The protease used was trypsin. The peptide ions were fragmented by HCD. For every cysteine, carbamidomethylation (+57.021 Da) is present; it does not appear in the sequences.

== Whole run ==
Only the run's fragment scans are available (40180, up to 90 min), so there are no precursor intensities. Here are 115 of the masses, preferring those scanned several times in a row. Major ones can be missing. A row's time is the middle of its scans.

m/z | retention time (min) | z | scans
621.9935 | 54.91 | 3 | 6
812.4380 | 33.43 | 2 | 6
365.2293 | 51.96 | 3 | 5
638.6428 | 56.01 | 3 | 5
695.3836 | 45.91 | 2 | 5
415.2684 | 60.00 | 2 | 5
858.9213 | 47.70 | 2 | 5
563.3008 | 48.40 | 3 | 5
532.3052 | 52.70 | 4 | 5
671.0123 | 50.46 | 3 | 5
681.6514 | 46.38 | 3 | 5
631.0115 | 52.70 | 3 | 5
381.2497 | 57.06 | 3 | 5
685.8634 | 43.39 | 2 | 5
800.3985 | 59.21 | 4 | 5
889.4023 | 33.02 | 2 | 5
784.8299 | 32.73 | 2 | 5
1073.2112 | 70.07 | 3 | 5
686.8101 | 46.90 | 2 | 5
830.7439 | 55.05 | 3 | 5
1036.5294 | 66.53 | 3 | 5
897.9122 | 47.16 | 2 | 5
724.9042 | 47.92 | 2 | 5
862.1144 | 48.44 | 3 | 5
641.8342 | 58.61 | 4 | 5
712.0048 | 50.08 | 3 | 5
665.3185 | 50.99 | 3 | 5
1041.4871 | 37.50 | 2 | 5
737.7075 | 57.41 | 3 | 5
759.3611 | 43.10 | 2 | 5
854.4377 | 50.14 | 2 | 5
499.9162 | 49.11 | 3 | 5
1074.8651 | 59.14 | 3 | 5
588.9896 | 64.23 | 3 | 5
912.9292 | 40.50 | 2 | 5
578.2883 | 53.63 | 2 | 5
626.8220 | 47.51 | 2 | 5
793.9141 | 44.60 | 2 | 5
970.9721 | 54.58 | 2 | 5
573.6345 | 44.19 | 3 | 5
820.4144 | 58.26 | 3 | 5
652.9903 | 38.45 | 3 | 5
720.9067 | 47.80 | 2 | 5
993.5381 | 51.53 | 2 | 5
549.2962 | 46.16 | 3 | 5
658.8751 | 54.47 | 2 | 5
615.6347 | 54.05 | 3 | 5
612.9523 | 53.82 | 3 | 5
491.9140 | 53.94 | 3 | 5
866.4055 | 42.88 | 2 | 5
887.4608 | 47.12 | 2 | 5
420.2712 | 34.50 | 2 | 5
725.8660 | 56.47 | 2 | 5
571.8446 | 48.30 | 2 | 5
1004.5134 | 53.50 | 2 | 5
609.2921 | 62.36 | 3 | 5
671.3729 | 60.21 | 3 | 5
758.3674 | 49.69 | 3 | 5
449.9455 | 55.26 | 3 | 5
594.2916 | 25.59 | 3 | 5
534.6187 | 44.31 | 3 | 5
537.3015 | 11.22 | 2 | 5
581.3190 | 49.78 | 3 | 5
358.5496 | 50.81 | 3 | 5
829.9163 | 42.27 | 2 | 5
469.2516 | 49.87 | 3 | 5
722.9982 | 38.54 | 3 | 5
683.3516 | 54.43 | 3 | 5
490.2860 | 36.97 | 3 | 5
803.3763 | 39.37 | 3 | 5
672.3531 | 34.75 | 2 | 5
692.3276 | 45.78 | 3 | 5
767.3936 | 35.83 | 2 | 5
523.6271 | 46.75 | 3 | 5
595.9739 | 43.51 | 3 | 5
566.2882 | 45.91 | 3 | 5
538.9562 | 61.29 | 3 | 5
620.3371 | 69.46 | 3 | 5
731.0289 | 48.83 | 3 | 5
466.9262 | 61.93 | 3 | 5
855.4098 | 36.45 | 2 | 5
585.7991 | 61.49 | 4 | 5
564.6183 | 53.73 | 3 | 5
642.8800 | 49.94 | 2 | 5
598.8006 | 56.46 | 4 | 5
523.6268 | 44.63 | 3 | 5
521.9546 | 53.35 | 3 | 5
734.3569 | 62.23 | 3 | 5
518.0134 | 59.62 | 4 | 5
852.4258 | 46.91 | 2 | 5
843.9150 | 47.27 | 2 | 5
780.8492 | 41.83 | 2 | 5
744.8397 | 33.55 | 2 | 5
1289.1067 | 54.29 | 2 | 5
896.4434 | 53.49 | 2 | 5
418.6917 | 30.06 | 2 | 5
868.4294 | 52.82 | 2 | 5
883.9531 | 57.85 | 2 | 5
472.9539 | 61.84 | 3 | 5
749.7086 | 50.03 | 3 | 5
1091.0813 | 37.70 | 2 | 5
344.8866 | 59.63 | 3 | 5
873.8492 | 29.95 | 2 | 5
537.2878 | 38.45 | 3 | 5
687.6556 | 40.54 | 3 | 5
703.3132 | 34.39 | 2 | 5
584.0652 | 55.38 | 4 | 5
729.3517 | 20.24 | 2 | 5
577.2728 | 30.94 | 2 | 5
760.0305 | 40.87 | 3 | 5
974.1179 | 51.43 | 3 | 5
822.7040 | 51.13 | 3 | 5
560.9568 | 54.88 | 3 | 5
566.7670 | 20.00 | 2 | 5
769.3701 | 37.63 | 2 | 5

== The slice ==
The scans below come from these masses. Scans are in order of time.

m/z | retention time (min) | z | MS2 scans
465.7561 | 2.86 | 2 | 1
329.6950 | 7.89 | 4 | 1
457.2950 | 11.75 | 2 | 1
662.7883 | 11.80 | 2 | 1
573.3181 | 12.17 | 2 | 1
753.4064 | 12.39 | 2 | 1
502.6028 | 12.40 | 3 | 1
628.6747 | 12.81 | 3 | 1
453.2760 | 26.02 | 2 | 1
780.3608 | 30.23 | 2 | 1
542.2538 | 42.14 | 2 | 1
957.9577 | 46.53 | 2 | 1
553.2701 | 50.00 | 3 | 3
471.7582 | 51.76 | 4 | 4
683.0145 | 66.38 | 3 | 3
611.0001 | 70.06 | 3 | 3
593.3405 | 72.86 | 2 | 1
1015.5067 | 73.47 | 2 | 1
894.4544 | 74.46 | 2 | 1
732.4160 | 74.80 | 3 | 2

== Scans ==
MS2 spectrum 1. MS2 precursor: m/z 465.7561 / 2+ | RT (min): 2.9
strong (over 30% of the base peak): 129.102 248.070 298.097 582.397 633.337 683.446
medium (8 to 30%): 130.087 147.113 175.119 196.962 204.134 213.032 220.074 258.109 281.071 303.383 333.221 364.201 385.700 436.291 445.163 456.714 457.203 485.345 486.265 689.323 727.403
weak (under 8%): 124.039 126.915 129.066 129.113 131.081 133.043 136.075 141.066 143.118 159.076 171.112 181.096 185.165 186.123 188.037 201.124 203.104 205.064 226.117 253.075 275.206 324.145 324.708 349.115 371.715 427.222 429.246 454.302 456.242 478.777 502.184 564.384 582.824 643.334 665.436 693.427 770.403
What each peak is:
m/z 147.11: y1 +K
m/z 275.21: y2 +K
m/z 485.35: y4 +PI
m/z 582.40: y5 +P
m/z 683.45: y6 +T
m/z 248.07: b2 +SC
m/z 349.12: b3 +T
m/z 129.10: y1-H2O
m/z 130.09: y1-NH3
m/z 665.44: y6-H2O
m/z 333.22: y6-H2O^2+
m/z 220.07: a2
m/z 436.29: int. PPIK
m/z 133.04: immonium C(cam)
Top hit: SCTPPIKK [very likely]

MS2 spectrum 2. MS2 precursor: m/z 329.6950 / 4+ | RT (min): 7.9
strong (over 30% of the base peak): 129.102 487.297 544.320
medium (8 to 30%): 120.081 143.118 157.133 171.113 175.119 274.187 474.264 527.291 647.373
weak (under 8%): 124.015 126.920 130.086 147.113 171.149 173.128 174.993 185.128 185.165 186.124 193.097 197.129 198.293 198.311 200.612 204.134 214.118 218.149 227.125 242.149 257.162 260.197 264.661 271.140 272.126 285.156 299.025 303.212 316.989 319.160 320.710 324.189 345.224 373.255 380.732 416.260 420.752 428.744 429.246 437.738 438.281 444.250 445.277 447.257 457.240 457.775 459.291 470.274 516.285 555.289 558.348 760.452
What each peak is:
m/z 147.11: y1 +K
m/z 204.13: y2 +G
m/z 319.16: y3 +D
m/z 447.26: y4 +K
m/z 647.37: y6 +TV
m/z 324.19: y6^2+
m/z 760.45: y7 +I
m/z 380.73: y7^2+
m/z 516.29: y10^2+ +N(+0.98)GV
m/z 200.61: b4^2+
m/z 457.24: b5 +G
m/z 130.09: y1-NH3
m/z 186.12: y2-H2O
m/z 429.25: y4-H2O
m/z 264.66: y5-H2O^2+
m/z 129.10: a2
m/z 272.13: int. N(+0.98)GV
Top hit: VGKN(+0.98)GVITVKDGK [very likely]

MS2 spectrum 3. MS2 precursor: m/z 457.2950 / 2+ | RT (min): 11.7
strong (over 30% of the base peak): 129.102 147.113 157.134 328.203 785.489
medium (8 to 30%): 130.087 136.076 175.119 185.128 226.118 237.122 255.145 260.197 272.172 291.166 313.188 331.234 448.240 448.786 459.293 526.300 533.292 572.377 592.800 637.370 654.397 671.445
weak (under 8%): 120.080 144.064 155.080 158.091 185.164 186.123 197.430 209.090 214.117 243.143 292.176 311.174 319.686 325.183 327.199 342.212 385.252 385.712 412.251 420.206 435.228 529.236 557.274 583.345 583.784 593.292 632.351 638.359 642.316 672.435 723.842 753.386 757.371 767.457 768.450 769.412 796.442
What each peak is:
m/z 147.11: y1 +K
m/z 260.20: y2 +L
m/z 331.23: y3 +A
m/z 459.29: y4 +Q
m/z 572.38: y5 +I
m/z 671.45: y6 +V
m/z 785.49: y7 +N
m/z 243.14: b2 +KN
m/z 342.21: b3 +V
m/z 654.40: b6 +IQA
m/z 129.10: y1-H2O
m/z 130.09: y1-NH3
m/z 226.12: b2-NH3
m/z 325.18: b3-NH3
m/z 637.37: b6-NH3
m/z 448.79: p-NH3^2+
m/z 313.19: int. IQA
Top hit: KNVIQALK [near certain]

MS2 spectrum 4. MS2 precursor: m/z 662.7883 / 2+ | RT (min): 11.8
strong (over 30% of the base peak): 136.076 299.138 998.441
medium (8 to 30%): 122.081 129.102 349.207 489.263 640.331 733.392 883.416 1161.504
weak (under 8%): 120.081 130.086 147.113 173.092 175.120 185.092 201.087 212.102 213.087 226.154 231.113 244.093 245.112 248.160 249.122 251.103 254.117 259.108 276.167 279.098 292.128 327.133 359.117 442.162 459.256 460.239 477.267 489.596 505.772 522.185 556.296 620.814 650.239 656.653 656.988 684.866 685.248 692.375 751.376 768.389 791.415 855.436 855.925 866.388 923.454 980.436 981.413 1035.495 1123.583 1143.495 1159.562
What each peak is:
m/z 147.11: y1 +K
m/z 248.16: y2 +T
m/z 349.21: y3 +T
m/z 477.27: y4 +Q
m/z 640.33: y5 +Y
m/z 768.39: y6 +Q
m/z 883.42: y7 +D
m/z 998.44: y8 +D
m/z 1161.50: y9 +Y
m/z 327.13: b2 +YY
m/z 442.16: b3 +D
m/z 685.25: b5 +DQ
m/z 129.10: y1-H2O
m/z 130.09: y1-NH3
m/z 459.26: y4-H2O
m/z 460.24: y4-NH3
m/z 866.39: y7-NH3
m/z 980.44: y8-H2O
m/z 981.41: y8-NH3
m/z 1143.50: y9-H2O
m/z 299.14: a2
m/z 244.09: int. DQ
m/z 251.10: int. YD-CO
m/z 279.10: int. YD
m/z 292.13: int. QY
m/z 359.12: int. DDQ
m/z 522.19: int. YDDQ
m/z 136.08: immonium Y
Top hit: YYDDQYQTTK [near certain]

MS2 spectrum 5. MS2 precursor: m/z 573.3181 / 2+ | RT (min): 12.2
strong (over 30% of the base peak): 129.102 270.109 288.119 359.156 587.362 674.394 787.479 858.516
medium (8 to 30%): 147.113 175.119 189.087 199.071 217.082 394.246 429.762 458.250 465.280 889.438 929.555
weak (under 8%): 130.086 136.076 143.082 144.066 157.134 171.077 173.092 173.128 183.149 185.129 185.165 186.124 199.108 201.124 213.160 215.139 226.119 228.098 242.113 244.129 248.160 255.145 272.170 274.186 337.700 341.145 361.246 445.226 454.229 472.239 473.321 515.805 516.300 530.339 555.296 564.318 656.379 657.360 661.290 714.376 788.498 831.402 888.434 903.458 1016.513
What each peak is:
m/z 175.12: y1 +R
m/z 473.32: y4 +GLK
m/z 530.34: y5 +G
m/z 587.36: y6 +G
m/z 674.39: y7 +S
m/z 337.70: y7^2+
m/z 787.48: y8 +L
m/z 394.25: y8^2+
m/z 858.52: y9 +A
m/z 429.76: y9^2+
m/z 929.56: y10 +A
m/z 465.28: y10^2+
m/z 515.81: y11^2+ +T
m/z 217.08: b2 +DT
m/z 288.12: b3 +A
m/z 359.16: b4 +A
m/z 472.24: b5 +L
m/z 656.38: y7-H2O
m/z 657.36: y7-NH3
m/z 199.07: b2-H2O
m/z 270.11: b3-H2O
m/z 341.15: b4-H2O
m/z 454.23: b5-H2O
m/z 189.09: a2
m/z 564.32: p-H2O^2+
m/z 143.08: int. AA
m/z 157.13: int. AL-CO
m/z 173.09: int. TA
m/z 173.13: int. LS-CO
m/z 185.13: int. AL
m/z 201.12: int. LS
m/z 226.12: int. TAA-H2O
m/z 244.13: int. TAA
Top hit: DTAALSGGGLKR [near certain]

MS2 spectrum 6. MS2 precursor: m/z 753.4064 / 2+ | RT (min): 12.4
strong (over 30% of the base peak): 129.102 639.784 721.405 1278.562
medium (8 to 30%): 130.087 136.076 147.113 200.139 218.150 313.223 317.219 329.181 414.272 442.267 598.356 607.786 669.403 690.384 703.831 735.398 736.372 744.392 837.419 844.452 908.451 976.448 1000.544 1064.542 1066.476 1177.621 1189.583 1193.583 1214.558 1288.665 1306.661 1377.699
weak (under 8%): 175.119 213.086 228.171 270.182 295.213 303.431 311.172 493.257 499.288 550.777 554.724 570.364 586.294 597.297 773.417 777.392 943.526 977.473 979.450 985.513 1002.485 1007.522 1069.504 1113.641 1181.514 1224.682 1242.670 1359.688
What each peak is:
m/z 147.11: y1 +K
m/z 218.15: y2 +A
m/z 317.22: y3 +V
m/z 690.38: y8
m/z 837.42: y9 +M(+15.99)
m/z 908.45: y10 +A
m/z 1007.52: y11 +V
m/z 1064.54: y12 +G
m/z 1177.62: y13 +I
m/z 1306.66: y14 +E
m/z 1377.70: y15 +A
m/z 200.14: b2 +KA
m/z 329.18: b3 +E
m/z 442.27: b4 +I
m/z 499.29: b5 +G
m/z 598.36: b6 +V
m/z 669.40: b7 +A
m/z 1189.58: b13
m/z 1288.67: b14 +V
m/z 1359.69: b15 +A
m/z 129.10: y1-H2O
m/z 130.09: y1-NH3
m/z 773.42: y9-CH4SO
m/z 844.45: y10-CH4SO
m/z 943.53: y11-CH4SO
m/z 1000.54: y12-CH4SO
m/z 1242.67: y14-CH4SO
m/z 311.17: b3-H2O
m/z 550.78: b12-H2O^2+
m/z 586.29: b13-H2O^2+
m/z 414.27: a4
m/z 570.36: a6
m/z 721.41: p-CH4SO^2+
m/z 744.39: p-H2O^2+
m/z 270.18: int. IGV
Top hit: KAEIGVAM(+15.99)GSGTAVAK [near certain]
Likely interfering peptide: VKPDSSDVM(+15.99)ENIR [z=2] - y1 175.12, b2 228.17, y6 777.39, y8 979.45, y9 1066.48, y10 1181.51, y11 1278.56

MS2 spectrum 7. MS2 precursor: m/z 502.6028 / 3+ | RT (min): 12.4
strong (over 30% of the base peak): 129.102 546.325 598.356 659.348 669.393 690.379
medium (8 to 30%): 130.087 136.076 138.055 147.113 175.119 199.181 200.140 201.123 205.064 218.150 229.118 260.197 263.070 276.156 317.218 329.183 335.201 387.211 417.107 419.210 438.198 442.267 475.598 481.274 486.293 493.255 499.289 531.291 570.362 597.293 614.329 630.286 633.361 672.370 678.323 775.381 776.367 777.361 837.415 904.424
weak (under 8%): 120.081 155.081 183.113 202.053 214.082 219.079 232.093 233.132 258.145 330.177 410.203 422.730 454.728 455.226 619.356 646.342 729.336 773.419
The same neutral mass as scan 6, at another charge and at about the same time. Shared peaks include scan 6's b5, b6, b7, y1, y2, y3, y8 and y9.
What each peak is:
m/z 147.11: y1 +K
m/z 218.15: y2 +A
m/z 317.22: y3 +V
m/z 546.33: y6 +GTA
m/z 633.36: y7 +S
m/z 690.38: y8 +G
m/z 837.42: y9 +M(+15.99)
m/z 419.21: y9^2+
m/z 454.73: y10^2+ +A
m/z 200.14: b2 +KA
m/z 329.18: b3 +E
m/z 442.27: b4 +I
m/z 499.29: b5 +G
m/z 598.36: b6 +V
m/z 669.39: b7 +A
m/z 335.20: b7^2+
m/z 129.10: y1-H2O
m/z 130.09: y1-NH3
m/z 201.12: y2-NH3
m/z 672.37: y8-H2O
m/z 773.42: y9-CH4SO
m/z 387.21: y9-CH4SO^2+
m/z 410.20: y9-H2O^2+
m/z 422.73: y10-CH4SO^2+
m/z 183.11: b2-NH3
m/z 481.27: b5-H2O
m/z 570.36: a6
m/z 205.06: int. M(+15.99)G
m/z 219.08: int. AM(+15.99)
m/z 455.23: y10^2+ M+1
Top hit: KAEIGVAM(+15.99)GSGTAVAK [near certain]

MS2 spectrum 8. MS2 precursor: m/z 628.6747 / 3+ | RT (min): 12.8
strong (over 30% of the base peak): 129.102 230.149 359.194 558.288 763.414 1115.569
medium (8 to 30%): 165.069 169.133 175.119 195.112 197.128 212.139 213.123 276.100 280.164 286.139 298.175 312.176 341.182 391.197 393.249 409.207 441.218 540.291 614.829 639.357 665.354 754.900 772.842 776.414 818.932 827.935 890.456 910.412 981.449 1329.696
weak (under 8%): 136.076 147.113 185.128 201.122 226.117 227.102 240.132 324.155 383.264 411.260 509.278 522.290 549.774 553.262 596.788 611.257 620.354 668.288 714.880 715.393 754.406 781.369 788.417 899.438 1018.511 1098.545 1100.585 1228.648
What each peak is:
m/z 175.12: y1 +R
m/z 312.18: y2 +H
m/z 441.22: y3 +E
m/z 540.29: y4 +V
m/z 639.36: y5 +V
m/z 776.41: y6 +H
m/z 890.46: y7 +N
m/z 1018.51: y8 +Q
m/z 1115.57: y9 +P
m/z 558.29: y9^2+
m/z 1228.65: y10 +L
m/z 614.83: y10^2+
m/z 1329.70: y11 +T
m/z 665.35: y11^2+
m/z 714.88: y12^2+ +V
m/z 763.41: y13^2+ +P
m/z 509.28: y13^3+
m/z 827.94: y14^2+ +E
m/z 230.15: b2 +TK
m/z 359.19: b3 +E
m/z 1098.55: y9-NH3
m/z 549.77: y9-NH3^2+
m/z 754.41: y13-H2O^2+
m/z 754.90: y13-NH3^2+
m/z 818.93: y14-H2O^2+
m/z 212.14: b2-H2O
m/z 213.12: b2-NH3
m/z 341.18: b3-H2O
m/z 169.13: int. PV-CO
m/z 197.13: int. PV
m/z 201.12: int. VT
m/z 226.12: int. PQ
m/z 227.10: int. EP
m/z 280.16: int. PVT-H2O
m/z 298.18: int. PVT
m/z 411.26: int. PVTL
Top hit: TKEPVTLPQNHVVEHR [near certain]

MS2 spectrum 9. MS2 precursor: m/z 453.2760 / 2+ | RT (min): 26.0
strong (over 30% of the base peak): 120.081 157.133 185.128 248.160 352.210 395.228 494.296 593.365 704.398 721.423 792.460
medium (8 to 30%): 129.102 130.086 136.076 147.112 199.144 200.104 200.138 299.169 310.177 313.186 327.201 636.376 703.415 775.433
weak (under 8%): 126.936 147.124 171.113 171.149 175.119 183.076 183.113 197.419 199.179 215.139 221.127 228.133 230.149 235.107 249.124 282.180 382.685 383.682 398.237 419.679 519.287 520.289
What each peak is:
m/z 147.11: y1 +K
m/z 248.16: y2 +T
m/z 395.23: y3 +F
m/z 494.30: y4 +V
m/z 593.37: y5 +V
m/z 721.42: y6 +Q
m/z 792.46: y7 +A
m/z 185.13: b2 +LA
m/z 313.19: b3 +Q
m/z 129.10: y1-H2O
m/z 130.09: y1-NH3
m/z 230.15: y2-H2O
m/z 703.42: y6-H2O
m/z 704.40: y6-NH3
m/z 352.21: y6-H2O^2+
m/z 775.43: y7-NH3
m/z 157.13: a2
m/z 171.15: int. VV-CO
m/z 199.14: int. VV
m/z 200.10: int. AQ
m/z 200.14: int. QV-CO
m/z 221.13: int. FT-CO
m/z 228.13: int. QV
m/z 249.12: int. FT
m/z 299.17: int. AQV
m/z 327.20: int. QVV
m/z 398.24: int. AQVV
m/z 120.08: immonium F
Top hit: LAQVVFTK [near certain]

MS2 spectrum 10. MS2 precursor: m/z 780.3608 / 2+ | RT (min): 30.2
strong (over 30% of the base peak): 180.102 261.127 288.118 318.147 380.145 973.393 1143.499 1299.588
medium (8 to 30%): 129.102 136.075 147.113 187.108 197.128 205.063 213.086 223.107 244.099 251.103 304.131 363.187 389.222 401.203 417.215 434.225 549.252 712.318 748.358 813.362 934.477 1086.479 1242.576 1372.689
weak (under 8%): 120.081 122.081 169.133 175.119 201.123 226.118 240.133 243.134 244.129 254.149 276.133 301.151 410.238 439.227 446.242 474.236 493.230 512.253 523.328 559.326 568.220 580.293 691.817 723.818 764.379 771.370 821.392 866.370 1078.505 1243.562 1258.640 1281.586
What each peak is:
m/z 147.11: y1 +K
m/z 363.19: y3 +SE
m/z 434.23: y4 +A
m/z 549.25: y5 +D
m/z 712.32: y6 +Y
m/z 813.36: y7 +T
m/z 973.39: y8 +C
m/z 1086.48: y9 +L
m/z 1143.50: y10 +G
m/z 1242.58: y11 +V
m/z 1299.59: y12 +G
m/z 723.82: y13^2+ +M(+15.99)
m/z 261.13: b2 +IM(+15.99)
m/z 318.15: b3 +G
m/z 417.22: b4 +V
m/z 474.24: b5 +G
m/z 129.10: y1-H2O
m/z 1281.59: y12-H2O
m/z 691.82: y13-CH4SO^2+
m/z 197.13: b2-CH4SO
m/z 254.15: b3-CH4SO
m/z 410.24: b5-CH4SO
m/z 389.22: a4
m/z 446.24: a5
m/z 748.36: p-CH4SO^2+
m/z 205.06: int. M(+15.99)G
m/z 288.12: int. ASE
m/z 304.13: int. M(+15.99)GV
m/z 380.15: int. TYD
m/z 136.08: immonium Y
Top hit: IM(+15.99)GVGLCTYDASEK [near certain]

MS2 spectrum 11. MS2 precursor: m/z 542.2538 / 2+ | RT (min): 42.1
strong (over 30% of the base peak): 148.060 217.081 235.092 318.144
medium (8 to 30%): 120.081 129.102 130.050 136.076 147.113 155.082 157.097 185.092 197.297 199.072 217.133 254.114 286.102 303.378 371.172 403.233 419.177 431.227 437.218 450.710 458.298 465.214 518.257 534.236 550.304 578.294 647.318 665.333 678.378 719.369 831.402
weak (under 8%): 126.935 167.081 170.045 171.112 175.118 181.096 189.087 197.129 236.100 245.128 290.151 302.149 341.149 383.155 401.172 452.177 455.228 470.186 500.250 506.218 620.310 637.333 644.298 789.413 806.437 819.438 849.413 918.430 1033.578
What each peak is:
m/z 148.06: y1 +E
m/z 235.09: y2 +S
m/z 419.18: y4 +PS
m/z 245.13: b2 +FP
m/z 302.15: b3 +G
m/z 465.21: b4 +Y
m/z 578.29: b5 +I
m/z 665.33: b6 +S
m/z 849.41: b8 +PS
m/z 130.05: y1-H2O
m/z 217.08: y2-H2O
m/z 401.17: y4-H2O
m/z 647.32: b6-H2O
m/z 831.40: b8-H2O
m/z 918.43: b9-H2O
m/z 217.13: a2
m/z 437.22: a4
m/z 550.30: a5
m/z 637.33: a6
m/z 155.08: int. PG
m/z 157.10: int. SP-CO
m/z 167.08: int. SP-H2O
m/z 185.09: int. SP
m/z 318.14: int. PGY
m/z 431.23: int. PGYI
m/z 518.26: int. PGYIS
m/z 120.08: immonium F
m/z 136.08: immonium Y
Top hit: FPGYISPSSE [near certain]

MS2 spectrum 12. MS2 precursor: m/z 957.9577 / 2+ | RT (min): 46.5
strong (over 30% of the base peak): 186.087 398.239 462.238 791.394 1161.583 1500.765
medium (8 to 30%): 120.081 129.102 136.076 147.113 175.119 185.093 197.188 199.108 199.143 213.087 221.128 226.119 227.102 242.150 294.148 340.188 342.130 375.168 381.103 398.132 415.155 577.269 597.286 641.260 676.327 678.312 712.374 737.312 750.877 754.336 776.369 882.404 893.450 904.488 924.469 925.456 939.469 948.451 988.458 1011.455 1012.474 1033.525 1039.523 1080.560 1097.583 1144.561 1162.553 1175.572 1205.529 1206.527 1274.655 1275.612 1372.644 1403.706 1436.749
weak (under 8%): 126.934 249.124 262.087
What each peak is:
m/z 147.11: y1 +K
m/z 294.15: y2 +M(+15.99)
m/z 462.24: y4 +PA
m/z 577.27: y5 +D
m/z 678.31: y6 +T
m/z 791.39: y7 +L
m/z 904.49: y8 +I
m/z 1033.53: y9 +E
m/z 1161.58: y10 +Q
m/z 1274.66: y11 +I
m/z 1403.71: y12 +E
m/z 1500.77: y13 +P
m/z 750.88: y13^2+
m/z 186.09: b2 +AN
m/z 415.16: b4 +ND
m/z 641.26: b6 +PE
m/z 754.34: b7 +I
m/z 882.40: b8 +Q
m/z 129.10: y1-H2O
m/z 398.24: y4-CH4SO
m/z 1097.58: y10-CH4SO
m/z 1144.56: y10-NH3
m/z 398.13: b4-NH3
m/z 737.31: b7-NH3
m/z 185.09: int. DP-CO
m/z 199.11: int. PE-CO
m/z 213.09: int. DP
m/z 227.10: int. PE
m/z 242.15: int. IQ
m/z 340.19: int. PEI
m/z 342.13: int. DPE
m/z 597.29: int. PEIQE
Top hit: ANNDPEIQEILTDPAM(+15.99)K [near certain]

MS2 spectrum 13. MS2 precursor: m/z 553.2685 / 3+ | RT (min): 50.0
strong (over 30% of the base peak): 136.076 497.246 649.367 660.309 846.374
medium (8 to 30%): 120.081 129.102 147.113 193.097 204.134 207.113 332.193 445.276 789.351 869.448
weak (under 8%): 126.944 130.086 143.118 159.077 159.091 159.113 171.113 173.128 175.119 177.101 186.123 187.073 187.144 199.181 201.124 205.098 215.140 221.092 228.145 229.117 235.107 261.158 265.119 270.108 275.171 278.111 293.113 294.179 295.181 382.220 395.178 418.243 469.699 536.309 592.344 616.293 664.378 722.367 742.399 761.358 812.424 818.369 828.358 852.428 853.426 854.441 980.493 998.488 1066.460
What each peak is:
m/z 147.11: y1 +K
m/z 204.13: y2 +G
m/z 275.17: y3 +A
m/z 332.19: y4 +G
m/z 445.28: y5 +L
m/z 592.34: y6 +F
m/z 649.37: y7 +G
m/z 812.42: y8 +Y
m/z 869.45: y9 +G
m/z 998.49: y10 +E
m/z 228.15: b2 +RA
m/z 382.22: b4 +PG
m/z 497.25: b5 +D
m/z 660.31: b6 +Y
m/z 789.35: b7 +E
m/z 395.18: b7^2+
m/z 846.37: b8 +G
m/z 1066.46: b10 +YG
m/z 129.10: y1-H2O
m/z 130.09: y1-NH3
m/z 186.12: y2-H2O
m/z 852.43: y9-NH3
m/z 828.36: b8-H2O
m/z 761.36: a7
m/z 143.12: int. LG-CO
m/z 159.08: int. EG-CO
m/z 171.11: int. LG
m/z 177.10: int. GF-CO
m/z 187.07: int. EG
m/z 193.10: int. GY-CO
m/z 205.10: int. GF
m/z 221.09: int. GY
m/z 261.16: int. FL
m/z 265.12: int. YE-CO
m/z 270.11: int. PGD
m/z 278.11: int. GYG
m/z 293.11: int. YE
m/z 120.08: immonium F
m/z 136.08: immonium Y
Top hit: RAPGDYEGYGFLGAGK [near certain]

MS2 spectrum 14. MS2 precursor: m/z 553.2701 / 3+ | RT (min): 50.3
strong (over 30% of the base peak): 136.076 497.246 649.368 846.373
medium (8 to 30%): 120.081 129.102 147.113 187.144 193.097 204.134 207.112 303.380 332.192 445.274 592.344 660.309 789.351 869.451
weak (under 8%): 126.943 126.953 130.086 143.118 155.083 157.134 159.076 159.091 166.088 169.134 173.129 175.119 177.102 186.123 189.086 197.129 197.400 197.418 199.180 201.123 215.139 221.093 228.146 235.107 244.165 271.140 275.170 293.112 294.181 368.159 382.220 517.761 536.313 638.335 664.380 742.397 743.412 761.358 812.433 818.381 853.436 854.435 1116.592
Same precursor as scan 13 and at about the same time. The peaks in common include scan 13's y2, y3, y4, y5, y6, y7, y8 and y9.
What each peak is:
m/z 147.11: y1 +K
m/z 204.13: y2 +G
m/z 275.17: y3 +A
m/z 332.19: y4 +G
m/z 445.27: y5 +L
m/z 592.34: y6 +F
m/z 649.37: y7 +G
m/z 812.43: y8 +Y
m/z 869.45: y9 +G
m/z 228.15: b2 +RA
m/z 382.22: b4 +PG
m/z 497.25: b5 +D
m/z 660.31: b6 +Y
m/z 789.35: b7 +E
m/z 846.37: b8 +G
m/z 129.10: y1-H2O
m/z 130.09: y1-NH3
m/z 186.12: y2-H2O
m/z 761.36: a7
m/z 818.38: a8
m/z 155.08: int. PG
m/z 193.10: int. GY-CO
m/z 221.09: int. GY
m/z 293.11: int. YE
m/z 368.16: int. YGF
m/z 120.08: immonium F
m/z 136.08: immonium Y
Top hit: RAPGDYEGYGFLGAGK [near certain]

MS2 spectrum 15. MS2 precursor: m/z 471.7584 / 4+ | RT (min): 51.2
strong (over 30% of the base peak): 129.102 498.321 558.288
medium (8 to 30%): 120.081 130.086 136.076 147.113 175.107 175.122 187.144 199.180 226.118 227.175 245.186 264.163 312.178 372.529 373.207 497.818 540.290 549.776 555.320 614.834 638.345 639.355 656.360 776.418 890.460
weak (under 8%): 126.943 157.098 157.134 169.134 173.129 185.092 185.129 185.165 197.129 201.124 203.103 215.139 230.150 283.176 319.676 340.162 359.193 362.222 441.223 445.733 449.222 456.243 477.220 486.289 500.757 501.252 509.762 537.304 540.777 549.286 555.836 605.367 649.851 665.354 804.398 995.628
The same neutral mass as scan 8, at another charge, but 38 min later. Recurring here: scan 8's y3, y4, y5, y6, y7, y9^2+, y10^2+ and y11^2+.
What each peak is:
m/z 312.18: y2 +HR
m/z 441.22: y3 +E
m/z 540.29: y4 +V
m/z 639.36: y5 +V
m/z 776.42: y6 +H
m/z 890.46: y7 +N
m/z 445.73: y7^2+
m/z 509.76: y8^2+ +Q
m/z 558.29: y9^2+ +P
m/z 372.53: y9^3+
m/z 614.83: y10^2+ +L
m/z 665.35: y11^2+ +T
m/z 230.15: b2 +TK
m/z 359.19: b3 +E
m/z 456.24: b4 +P
m/z 555.32: b5 +V
m/z 656.36: b6 +T
m/z 500.76: y8-H2O^2+
m/z 501.25: y8-NH3^2+
m/z 549.29: y9-H2O^2+
m/z 549.78: y9-NH3^2+
m/z 537.30: b5-H2O
m/z 638.35: b6-H2O
m/z 319.68: b6-H2O^2+
m/z 169.13: int. PV-CO
m/z 173.13: int. VT-CO
m/z 187.14: int. TL-CO
m/z 197.13: int. PV
m/z 201.12: int. VT
m/z 215.14: int. TL
m/z 226.12: int. PQ
m/z 340.16: int. PQN
m/z 477.22: int. PQNH
Top hit: TKEPVTLPQNHVVEHR [near certain]

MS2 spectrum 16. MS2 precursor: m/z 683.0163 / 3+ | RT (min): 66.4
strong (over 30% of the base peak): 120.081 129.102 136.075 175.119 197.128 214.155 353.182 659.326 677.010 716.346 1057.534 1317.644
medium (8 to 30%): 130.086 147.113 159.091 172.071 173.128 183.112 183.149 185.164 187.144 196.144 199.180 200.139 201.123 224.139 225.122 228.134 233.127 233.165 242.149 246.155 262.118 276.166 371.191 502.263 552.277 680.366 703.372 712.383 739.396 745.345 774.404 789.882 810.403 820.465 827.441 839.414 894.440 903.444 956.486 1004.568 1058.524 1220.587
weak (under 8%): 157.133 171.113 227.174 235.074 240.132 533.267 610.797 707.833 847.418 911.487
What each peak is:
m/z 175.12: y1 +R
m/z 276.17: y2 +T
m/z 552.28: y4 +EF
m/z 680.37: y5 +K
m/z 956.49: y7 +EF
m/z 1057.53: y8 +T
m/z 610.80: y9^2+ +Y
m/z 1317.64: y10 +P
m/z 659.33: y10^2+
m/z 716.35: y11^2+ +N
m/z 789.88: y12^2+ +F
m/z 839.41: y13^2+ +V
m/z 903.44: y14^2+ +Q
m/z 242.15: b2 +QL
m/z 827.44: b7
m/z 1220.59: b10 +YTE
m/z 707.83: y11-NH3^2+
m/z 894.44: y14-H2O^2+
m/z 224.14: b2-H2O
m/z 225.12: b2-NH3
m/z 353.18: b3-NH3
m/z 712.38: b6-H2O
m/z 214.16: a2
m/z 677.01: p-H2O^3+
m/z 200.14: int. QV-CO
m/z 228.13: int. QV
m/z 262.12: int. FN
m/z 120.08: immonium F
m/z 136.08: immonium Y
Top hit: QLQVFNPYTEFKEFTR [near certain]

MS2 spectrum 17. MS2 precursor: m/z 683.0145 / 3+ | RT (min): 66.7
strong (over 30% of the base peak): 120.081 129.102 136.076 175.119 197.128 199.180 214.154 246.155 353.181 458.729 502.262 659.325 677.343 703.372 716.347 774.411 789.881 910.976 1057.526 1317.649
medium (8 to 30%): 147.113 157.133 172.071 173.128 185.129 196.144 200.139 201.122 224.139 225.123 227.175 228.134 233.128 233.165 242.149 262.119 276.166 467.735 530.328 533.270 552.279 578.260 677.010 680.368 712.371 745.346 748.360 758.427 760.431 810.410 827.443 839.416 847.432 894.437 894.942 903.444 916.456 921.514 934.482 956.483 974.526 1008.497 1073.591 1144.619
The same precursor as scan 16 and at about the same time. Shared peaks include scan 16's y7, y8, y10, y10^2+, y11^2+, y12^2+, y13^2+ and y14^2+.
What each peak is:
m/z 175.12: y1 +R
m/z 276.17: y2 +T
m/z 552.28: y4 +EF
m/z 680.37: y5 +K
m/z 956.48: y7 +EF
m/z 1057.53: y8 +T
m/z 1317.65: y10 +PY
m/z 659.33: y10^2+
m/z 716.35: y11^2+ +N
m/z 789.88: y12^2+ +F
m/z 839.42: y13^2+ +V
m/z 903.44: y14^2+ +Q
m/z 242.15: b2 +QL
m/z 827.44: b7
m/z 894.44: y14-H2O^2+
m/z 894.94: y14-NH3^2+
m/z 224.14: b2-H2O
m/z 225.12: b2-NH3
m/z 353.18: b3-NH3
m/z 712.37: b6-H2O
m/z 810.41: b7-NH3
m/z 214.15: a2
m/z 677.01: p-H2O^3+
m/z 677.34: p-NH3^3+
m/z 200.14: int. QV-CO
m/z 228.13: int. QV
m/z 262.12: int. FN
m/z 120.08: immonium F
m/z 136.08: immonium Y
Top hit: QLQVFNPYTEFKEFTR [near certain]

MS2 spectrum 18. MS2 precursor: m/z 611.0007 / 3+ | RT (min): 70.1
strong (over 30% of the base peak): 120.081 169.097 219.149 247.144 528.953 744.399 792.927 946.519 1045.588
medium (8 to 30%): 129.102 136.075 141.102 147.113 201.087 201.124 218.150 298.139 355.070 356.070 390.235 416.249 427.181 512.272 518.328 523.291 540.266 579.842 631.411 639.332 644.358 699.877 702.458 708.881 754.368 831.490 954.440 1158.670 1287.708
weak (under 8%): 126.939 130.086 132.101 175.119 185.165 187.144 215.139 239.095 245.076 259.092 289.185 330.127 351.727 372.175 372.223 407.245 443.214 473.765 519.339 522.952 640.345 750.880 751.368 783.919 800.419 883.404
What each peak is:
m/z 147.11: y1 +K
m/z 218.15: y2 +A
m/z 289.19: y3 +A
m/z 390.24: y4 +T
m/z 518.33: y5 +K
m/z 631.41: y6 +I
m/z 351.73: y7^2+ +A
m/z 831.49: y8 +E
m/z 416.25: y8^2+
m/z 946.52: y9 +D
m/z 473.77: y9^2+
m/z 1045.59: y10 +V
m/z 523.29: y10^2+
m/z 1158.67: y11 +L
m/z 579.84: y11^2+
m/z 1287.71: y12 +E
m/z 644.36: y12^2+
m/z 708.88: y13^2+ +E
m/z 744.40: y14^2+ +A
m/z 792.93: y15^2+ +P
m/z 528.95: y15^3+
m/z 247.14: b2 +VF
m/z 129.10: y1-H2O
m/z 130.09: y1-NH3
m/z 201.12: y2-NH3
m/z 372.22: y4-H2O
m/z 407.25: y8-H2O^2+
m/z 699.88: y13-H2O^2+
m/z 783.92: y15-H2O^2+
m/z 219.15: a2
m/z 141.10: int. PA-CO
m/z 169.10: int. PA
m/z 201.09: int. AE
m/z 245.08: int. DE
m/z 259.09: int. EE
m/z 298.14: int. PAE
m/z 330.13: int. AEE
m/z 372.18: int. EEL
m/z 427.18: int. PAEE
m/z 443.21: int. AEEL
m/z 540.27: int. PAEEL
m/z 639.33: int. PAEELV
m/z 120.08: immonium F
Top hit: VFPAEELVDEAIKTAAK [near certain]

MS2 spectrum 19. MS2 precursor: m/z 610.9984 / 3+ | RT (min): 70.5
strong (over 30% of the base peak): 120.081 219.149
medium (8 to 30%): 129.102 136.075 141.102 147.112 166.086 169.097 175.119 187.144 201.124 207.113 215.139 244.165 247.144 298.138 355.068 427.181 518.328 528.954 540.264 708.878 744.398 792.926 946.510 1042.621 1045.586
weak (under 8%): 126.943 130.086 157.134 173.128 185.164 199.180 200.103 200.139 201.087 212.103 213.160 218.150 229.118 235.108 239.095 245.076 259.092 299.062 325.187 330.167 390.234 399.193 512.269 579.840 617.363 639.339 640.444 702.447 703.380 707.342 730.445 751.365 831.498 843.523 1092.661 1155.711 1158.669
Same precursor as scan 18 and at about the same time. Recurring here: scan 18's y9, y10, y11, y11^2+, y13^2+, y14^2+, y15^2+ and y15^3+.
What each peak is:
m/z 147.11: y1 +K
m/z 218.15: y2 +A
m/z 390.23: y4 +TA
m/z 518.33: y5 +K
m/z 702.45: y7 +AI
m/z 831.50: y8 +E
m/z 946.51: y9 +D
m/z 1045.59: y10 +V
m/z 1158.67: y11 +L
m/z 579.84: y11^2+
m/z 708.88: y13^2+ +EE
m/z 744.40: y14^2+ +A
m/z 792.93: y15^2+ +P
m/z 528.95: y15^3+
m/z 247.14: b2 +VF
m/z 129.10: y1-H2O
m/z 130.09: y1-NH3
m/z 200.14: y2-H2O
m/z 201.12: y2-NH3
m/z 219.15: a2
m/z 141.10: int. PA-CO
m/z 169.10: int. PA
m/z 185.16: int. LV-CO
m/z 201.09: int. AE
m/z 213.16: int. LV
m/z 245.08: int. DE
m/z 259.09: int. EE
m/z 298.14: int. PAE
m/z 427.18: int. PAEE
m/z 540.26: int. PAEEL
m/z 120.08: immonium F
Top hit: VFPAEELVDEAIKTAAK [near certain]

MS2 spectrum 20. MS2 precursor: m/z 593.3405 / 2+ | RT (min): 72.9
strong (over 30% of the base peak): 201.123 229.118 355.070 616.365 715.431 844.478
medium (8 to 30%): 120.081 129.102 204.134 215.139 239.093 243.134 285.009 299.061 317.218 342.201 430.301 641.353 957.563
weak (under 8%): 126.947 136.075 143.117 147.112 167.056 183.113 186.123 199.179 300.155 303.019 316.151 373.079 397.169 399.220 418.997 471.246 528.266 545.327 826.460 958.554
What each peak is:
m/z 147.11: y1 +K
m/z 204.13: y2 +G
m/z 317.22: y3 +L
m/z 430.30: y4 +I
m/z 545.33: y5 +D
m/z 616.37: y6 +A
m/z 715.43: y7 +V
m/z 844.48: y8 +E
m/z 957.56: y9 +L
m/z 229.12: b2 +DL
m/z 342.20: b3 +L
m/z 471.25: b4 +E
m/z 641.35: b6 +VA
m/z 129.10: y1-H2O
m/z 186.12: y2-H2O
m/z 826.46: y8-H2O
m/z 201.12: a2
m/z 215.14: int. LE-CO
m/z 243.13: int. LE
m/z 300.16: int. EVA
m/z 399.22: int. VADI
Top hit: DLLEVADILGK [near certain]

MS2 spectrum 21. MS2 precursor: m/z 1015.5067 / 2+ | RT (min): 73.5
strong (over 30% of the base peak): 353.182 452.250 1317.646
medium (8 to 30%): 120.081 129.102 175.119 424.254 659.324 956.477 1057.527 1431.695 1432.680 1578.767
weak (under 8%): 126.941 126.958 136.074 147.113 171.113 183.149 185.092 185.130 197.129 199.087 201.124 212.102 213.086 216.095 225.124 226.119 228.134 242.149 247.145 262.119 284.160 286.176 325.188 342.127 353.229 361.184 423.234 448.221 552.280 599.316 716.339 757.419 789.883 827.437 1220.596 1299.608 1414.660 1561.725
Compared with scan 17, the neutral mass is about 17.02 Da lighter. The peaks in common include that scan's y1, y4, y7, y8, y10, y10^2+, y11^2+ and y12^2+. Moved by the same mass: scan 17's b2 to 225.12.
What each peak is:
m/z 175.12: y1 +R
m/z 423.23: y3 +FT
m/z 552.28: y4 +E
m/z 827.44: y6 +FK
m/z 956.48: y7 +E
m/z 1057.53: y8 +T
m/z 1220.60: y9 +Y
m/z 1317.65: y10 +P
m/z 659.32: y10^2+
m/z 1431.70: y11 +N
m/z 716.34: y11^2+
m/z 1578.77: y12 +F
m/z 789.88: y12^2+
m/z 225.12: b2 +(-17.03)-QL
m/z 353.18: b3 +Q
m/z 452.25: b4 +V
m/z 599.32: b5 +F
m/z 1414.66: y11-NH3
m/z 1561.73: y12-NH3
m/z 197.13: a2
m/z 325.19: a3
m/z 424.25: a4
m/z 212.10: int. NP
m/z 228.13: int. QV
m/z 242.15: int. LQ
m/z 247.15: int. VF
m/z 262.12: int. FN
m/z 361.18: int. VFN
m/z 120.08: immonium F
m/z 136.07: immonium Y
Top hit: (-17.03)-QLQVFNPYTEFKEFTR [near certain]

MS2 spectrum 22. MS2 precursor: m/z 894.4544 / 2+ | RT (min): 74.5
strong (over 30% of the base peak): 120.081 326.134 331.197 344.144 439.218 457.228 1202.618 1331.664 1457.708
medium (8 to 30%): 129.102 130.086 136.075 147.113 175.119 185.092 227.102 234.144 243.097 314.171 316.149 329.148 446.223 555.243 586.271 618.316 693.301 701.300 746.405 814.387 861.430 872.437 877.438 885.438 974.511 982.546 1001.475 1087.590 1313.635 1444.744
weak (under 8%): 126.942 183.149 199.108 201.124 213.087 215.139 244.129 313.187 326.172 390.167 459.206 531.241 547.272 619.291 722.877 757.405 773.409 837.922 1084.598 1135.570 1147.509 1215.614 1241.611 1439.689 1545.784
What each peak is:
m/z 147.11: y1 +K
m/z 234.14: y2 +S
m/z 331.20: y3 +P
m/z 446.22: y4 +D
m/z 547.27: y5 +T
m/z 618.32: y6 +A
m/z 746.41: y7 +K
m/z 861.43: y8 +D
m/z 974.51: y9 +I
m/z 1087.59: y10 +L
m/z 1202.62: y11 +D
m/z 1331.66: y12 +E
m/z 1444.74: y13 +L
m/z 722.88: y13^2+
m/z 1545.78: y14 +T
m/z 773.41: y14^2+
m/z 837.92: y15^2+ +E
m/z 243.10: b2 +(+42.01)-AE
m/z 344.14: b3 +T
m/z 457.23: b4 +L
m/z 586.27: b5 +E
m/z 701.30: b6 +D
m/z 814.39: b7 +L
m/z 1241.61: b11
m/z 1457.71: b13 +TD
m/z 129.10: y1-H2O
m/z 130.09: y1-NH3
m/z 313.19: y3-H2O
m/z 314.17: y3-NH3
m/z 326.13: b3-H2O
m/z 439.22: b4-H2O
m/z 1439.69: b13-H2O
m/z 316.15: a3
m/z 885.44: p-H2O^2+
m/z 185.09: int. PS
m/z 213.09: int. DP
m/z 215.14: int. TL
m/z 244.13: int. DK
m/z 459.21: int. TLED
Top hit: (+42.01)-AETLEDLIDKATDPSK [very likely]

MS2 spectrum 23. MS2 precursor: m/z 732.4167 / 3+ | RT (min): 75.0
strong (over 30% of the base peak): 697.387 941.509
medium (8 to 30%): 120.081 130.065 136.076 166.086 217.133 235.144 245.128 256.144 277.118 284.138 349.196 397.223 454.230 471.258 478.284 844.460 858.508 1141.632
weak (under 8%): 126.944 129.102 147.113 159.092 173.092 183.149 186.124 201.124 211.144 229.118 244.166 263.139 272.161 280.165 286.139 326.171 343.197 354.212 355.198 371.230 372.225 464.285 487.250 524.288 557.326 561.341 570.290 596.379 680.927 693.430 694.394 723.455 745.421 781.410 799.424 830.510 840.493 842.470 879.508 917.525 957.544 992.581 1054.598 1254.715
What each peak is:
m/z 147.11: y1 +K
m/z 244.17: y2 +P
m/z 372.23: y3 +Q
m/z 487.25: y4 +D
m/z 697.39: y6 +PL
m/z 349.20: y6^2+
m/z 844.46: y7 +F
m/z 941.51: y8 +P
m/z 471.26: y8^2+
m/z 1054.60: y9 +L
m/z 263.14: b2 +VY
m/z 561.34: b5 +GKL
m/z 745.42: b7 +PS
m/z 858.51: b8 +L
m/z 478.28: b9^2+ +P
m/z 1141.63: b10 +W
m/z 1254.72: b11 +L
m/z 129.10: y1-H2O
m/z 354.21: y3-H2O
m/z 355.20: y3-NH3
m/z 245.13: b2-H2O
m/z 840.49: b8-H2O
m/z 235.14: a2
m/z 830.51: a8
m/z 183.15: int. LP-CO
m/z 186.12: int. GK
m/z 201.12: int. SL
m/z 211.14: int. LP
m/z 229.12: int. LD
m/z 256.14: int. PW-CO
m/z 284.14: int. PW
m/z 326.17: int. PLD
m/z 397.22: int. LPW
m/z 454.23: int. PLDQ
m/z 570.29: int. PFPLD
m/z 694.39: int. PSLPWL
m/z 120.08: immonium F
m/z 136.08: immonium Y
m/z 159.09: immonium W
Top hit: VYGKLPSLPWLPFPLDQPK [near certain]

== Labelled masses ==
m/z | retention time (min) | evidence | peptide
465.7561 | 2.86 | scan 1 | SCTPPIKK
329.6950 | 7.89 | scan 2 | VGKN(+0.98)GVITVKDGK
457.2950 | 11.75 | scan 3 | KNVIQALK
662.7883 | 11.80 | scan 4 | YYDDQYQTTK
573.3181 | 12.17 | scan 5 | DTAALSGGGLKR
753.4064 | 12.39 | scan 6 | KAEIGVAM(+15.99)GSGTAVAK
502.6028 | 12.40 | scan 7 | KAEIGVAM(+15.99)GSGTAVAK
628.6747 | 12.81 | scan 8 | TKEPVTLPQNHVVEHR
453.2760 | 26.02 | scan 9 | LAQVVFTK
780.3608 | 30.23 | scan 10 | IM(+15.99)GVGLCTYDASEK
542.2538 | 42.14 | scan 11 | FPGYISPSSE
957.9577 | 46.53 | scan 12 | ANNDPEIQEILTDPAM(+15.99)K
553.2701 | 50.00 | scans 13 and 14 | RAPGDYEGYGFLGAGK
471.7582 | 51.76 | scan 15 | TKEPVTLPQNHVVEHR
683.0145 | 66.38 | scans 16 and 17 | QLQVFNPYTEFKEFTR
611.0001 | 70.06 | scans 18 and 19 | VFPAEELVDEAIKTAAK
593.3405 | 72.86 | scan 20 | DLLEVADILGK
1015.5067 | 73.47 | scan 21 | (-17.03)-QLQVFNPYTEFKEFTR
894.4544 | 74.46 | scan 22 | (+42.01)-AETLEDLIDKATDPSK
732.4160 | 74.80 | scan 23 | VYGKLPSLPWLPFPLDQPK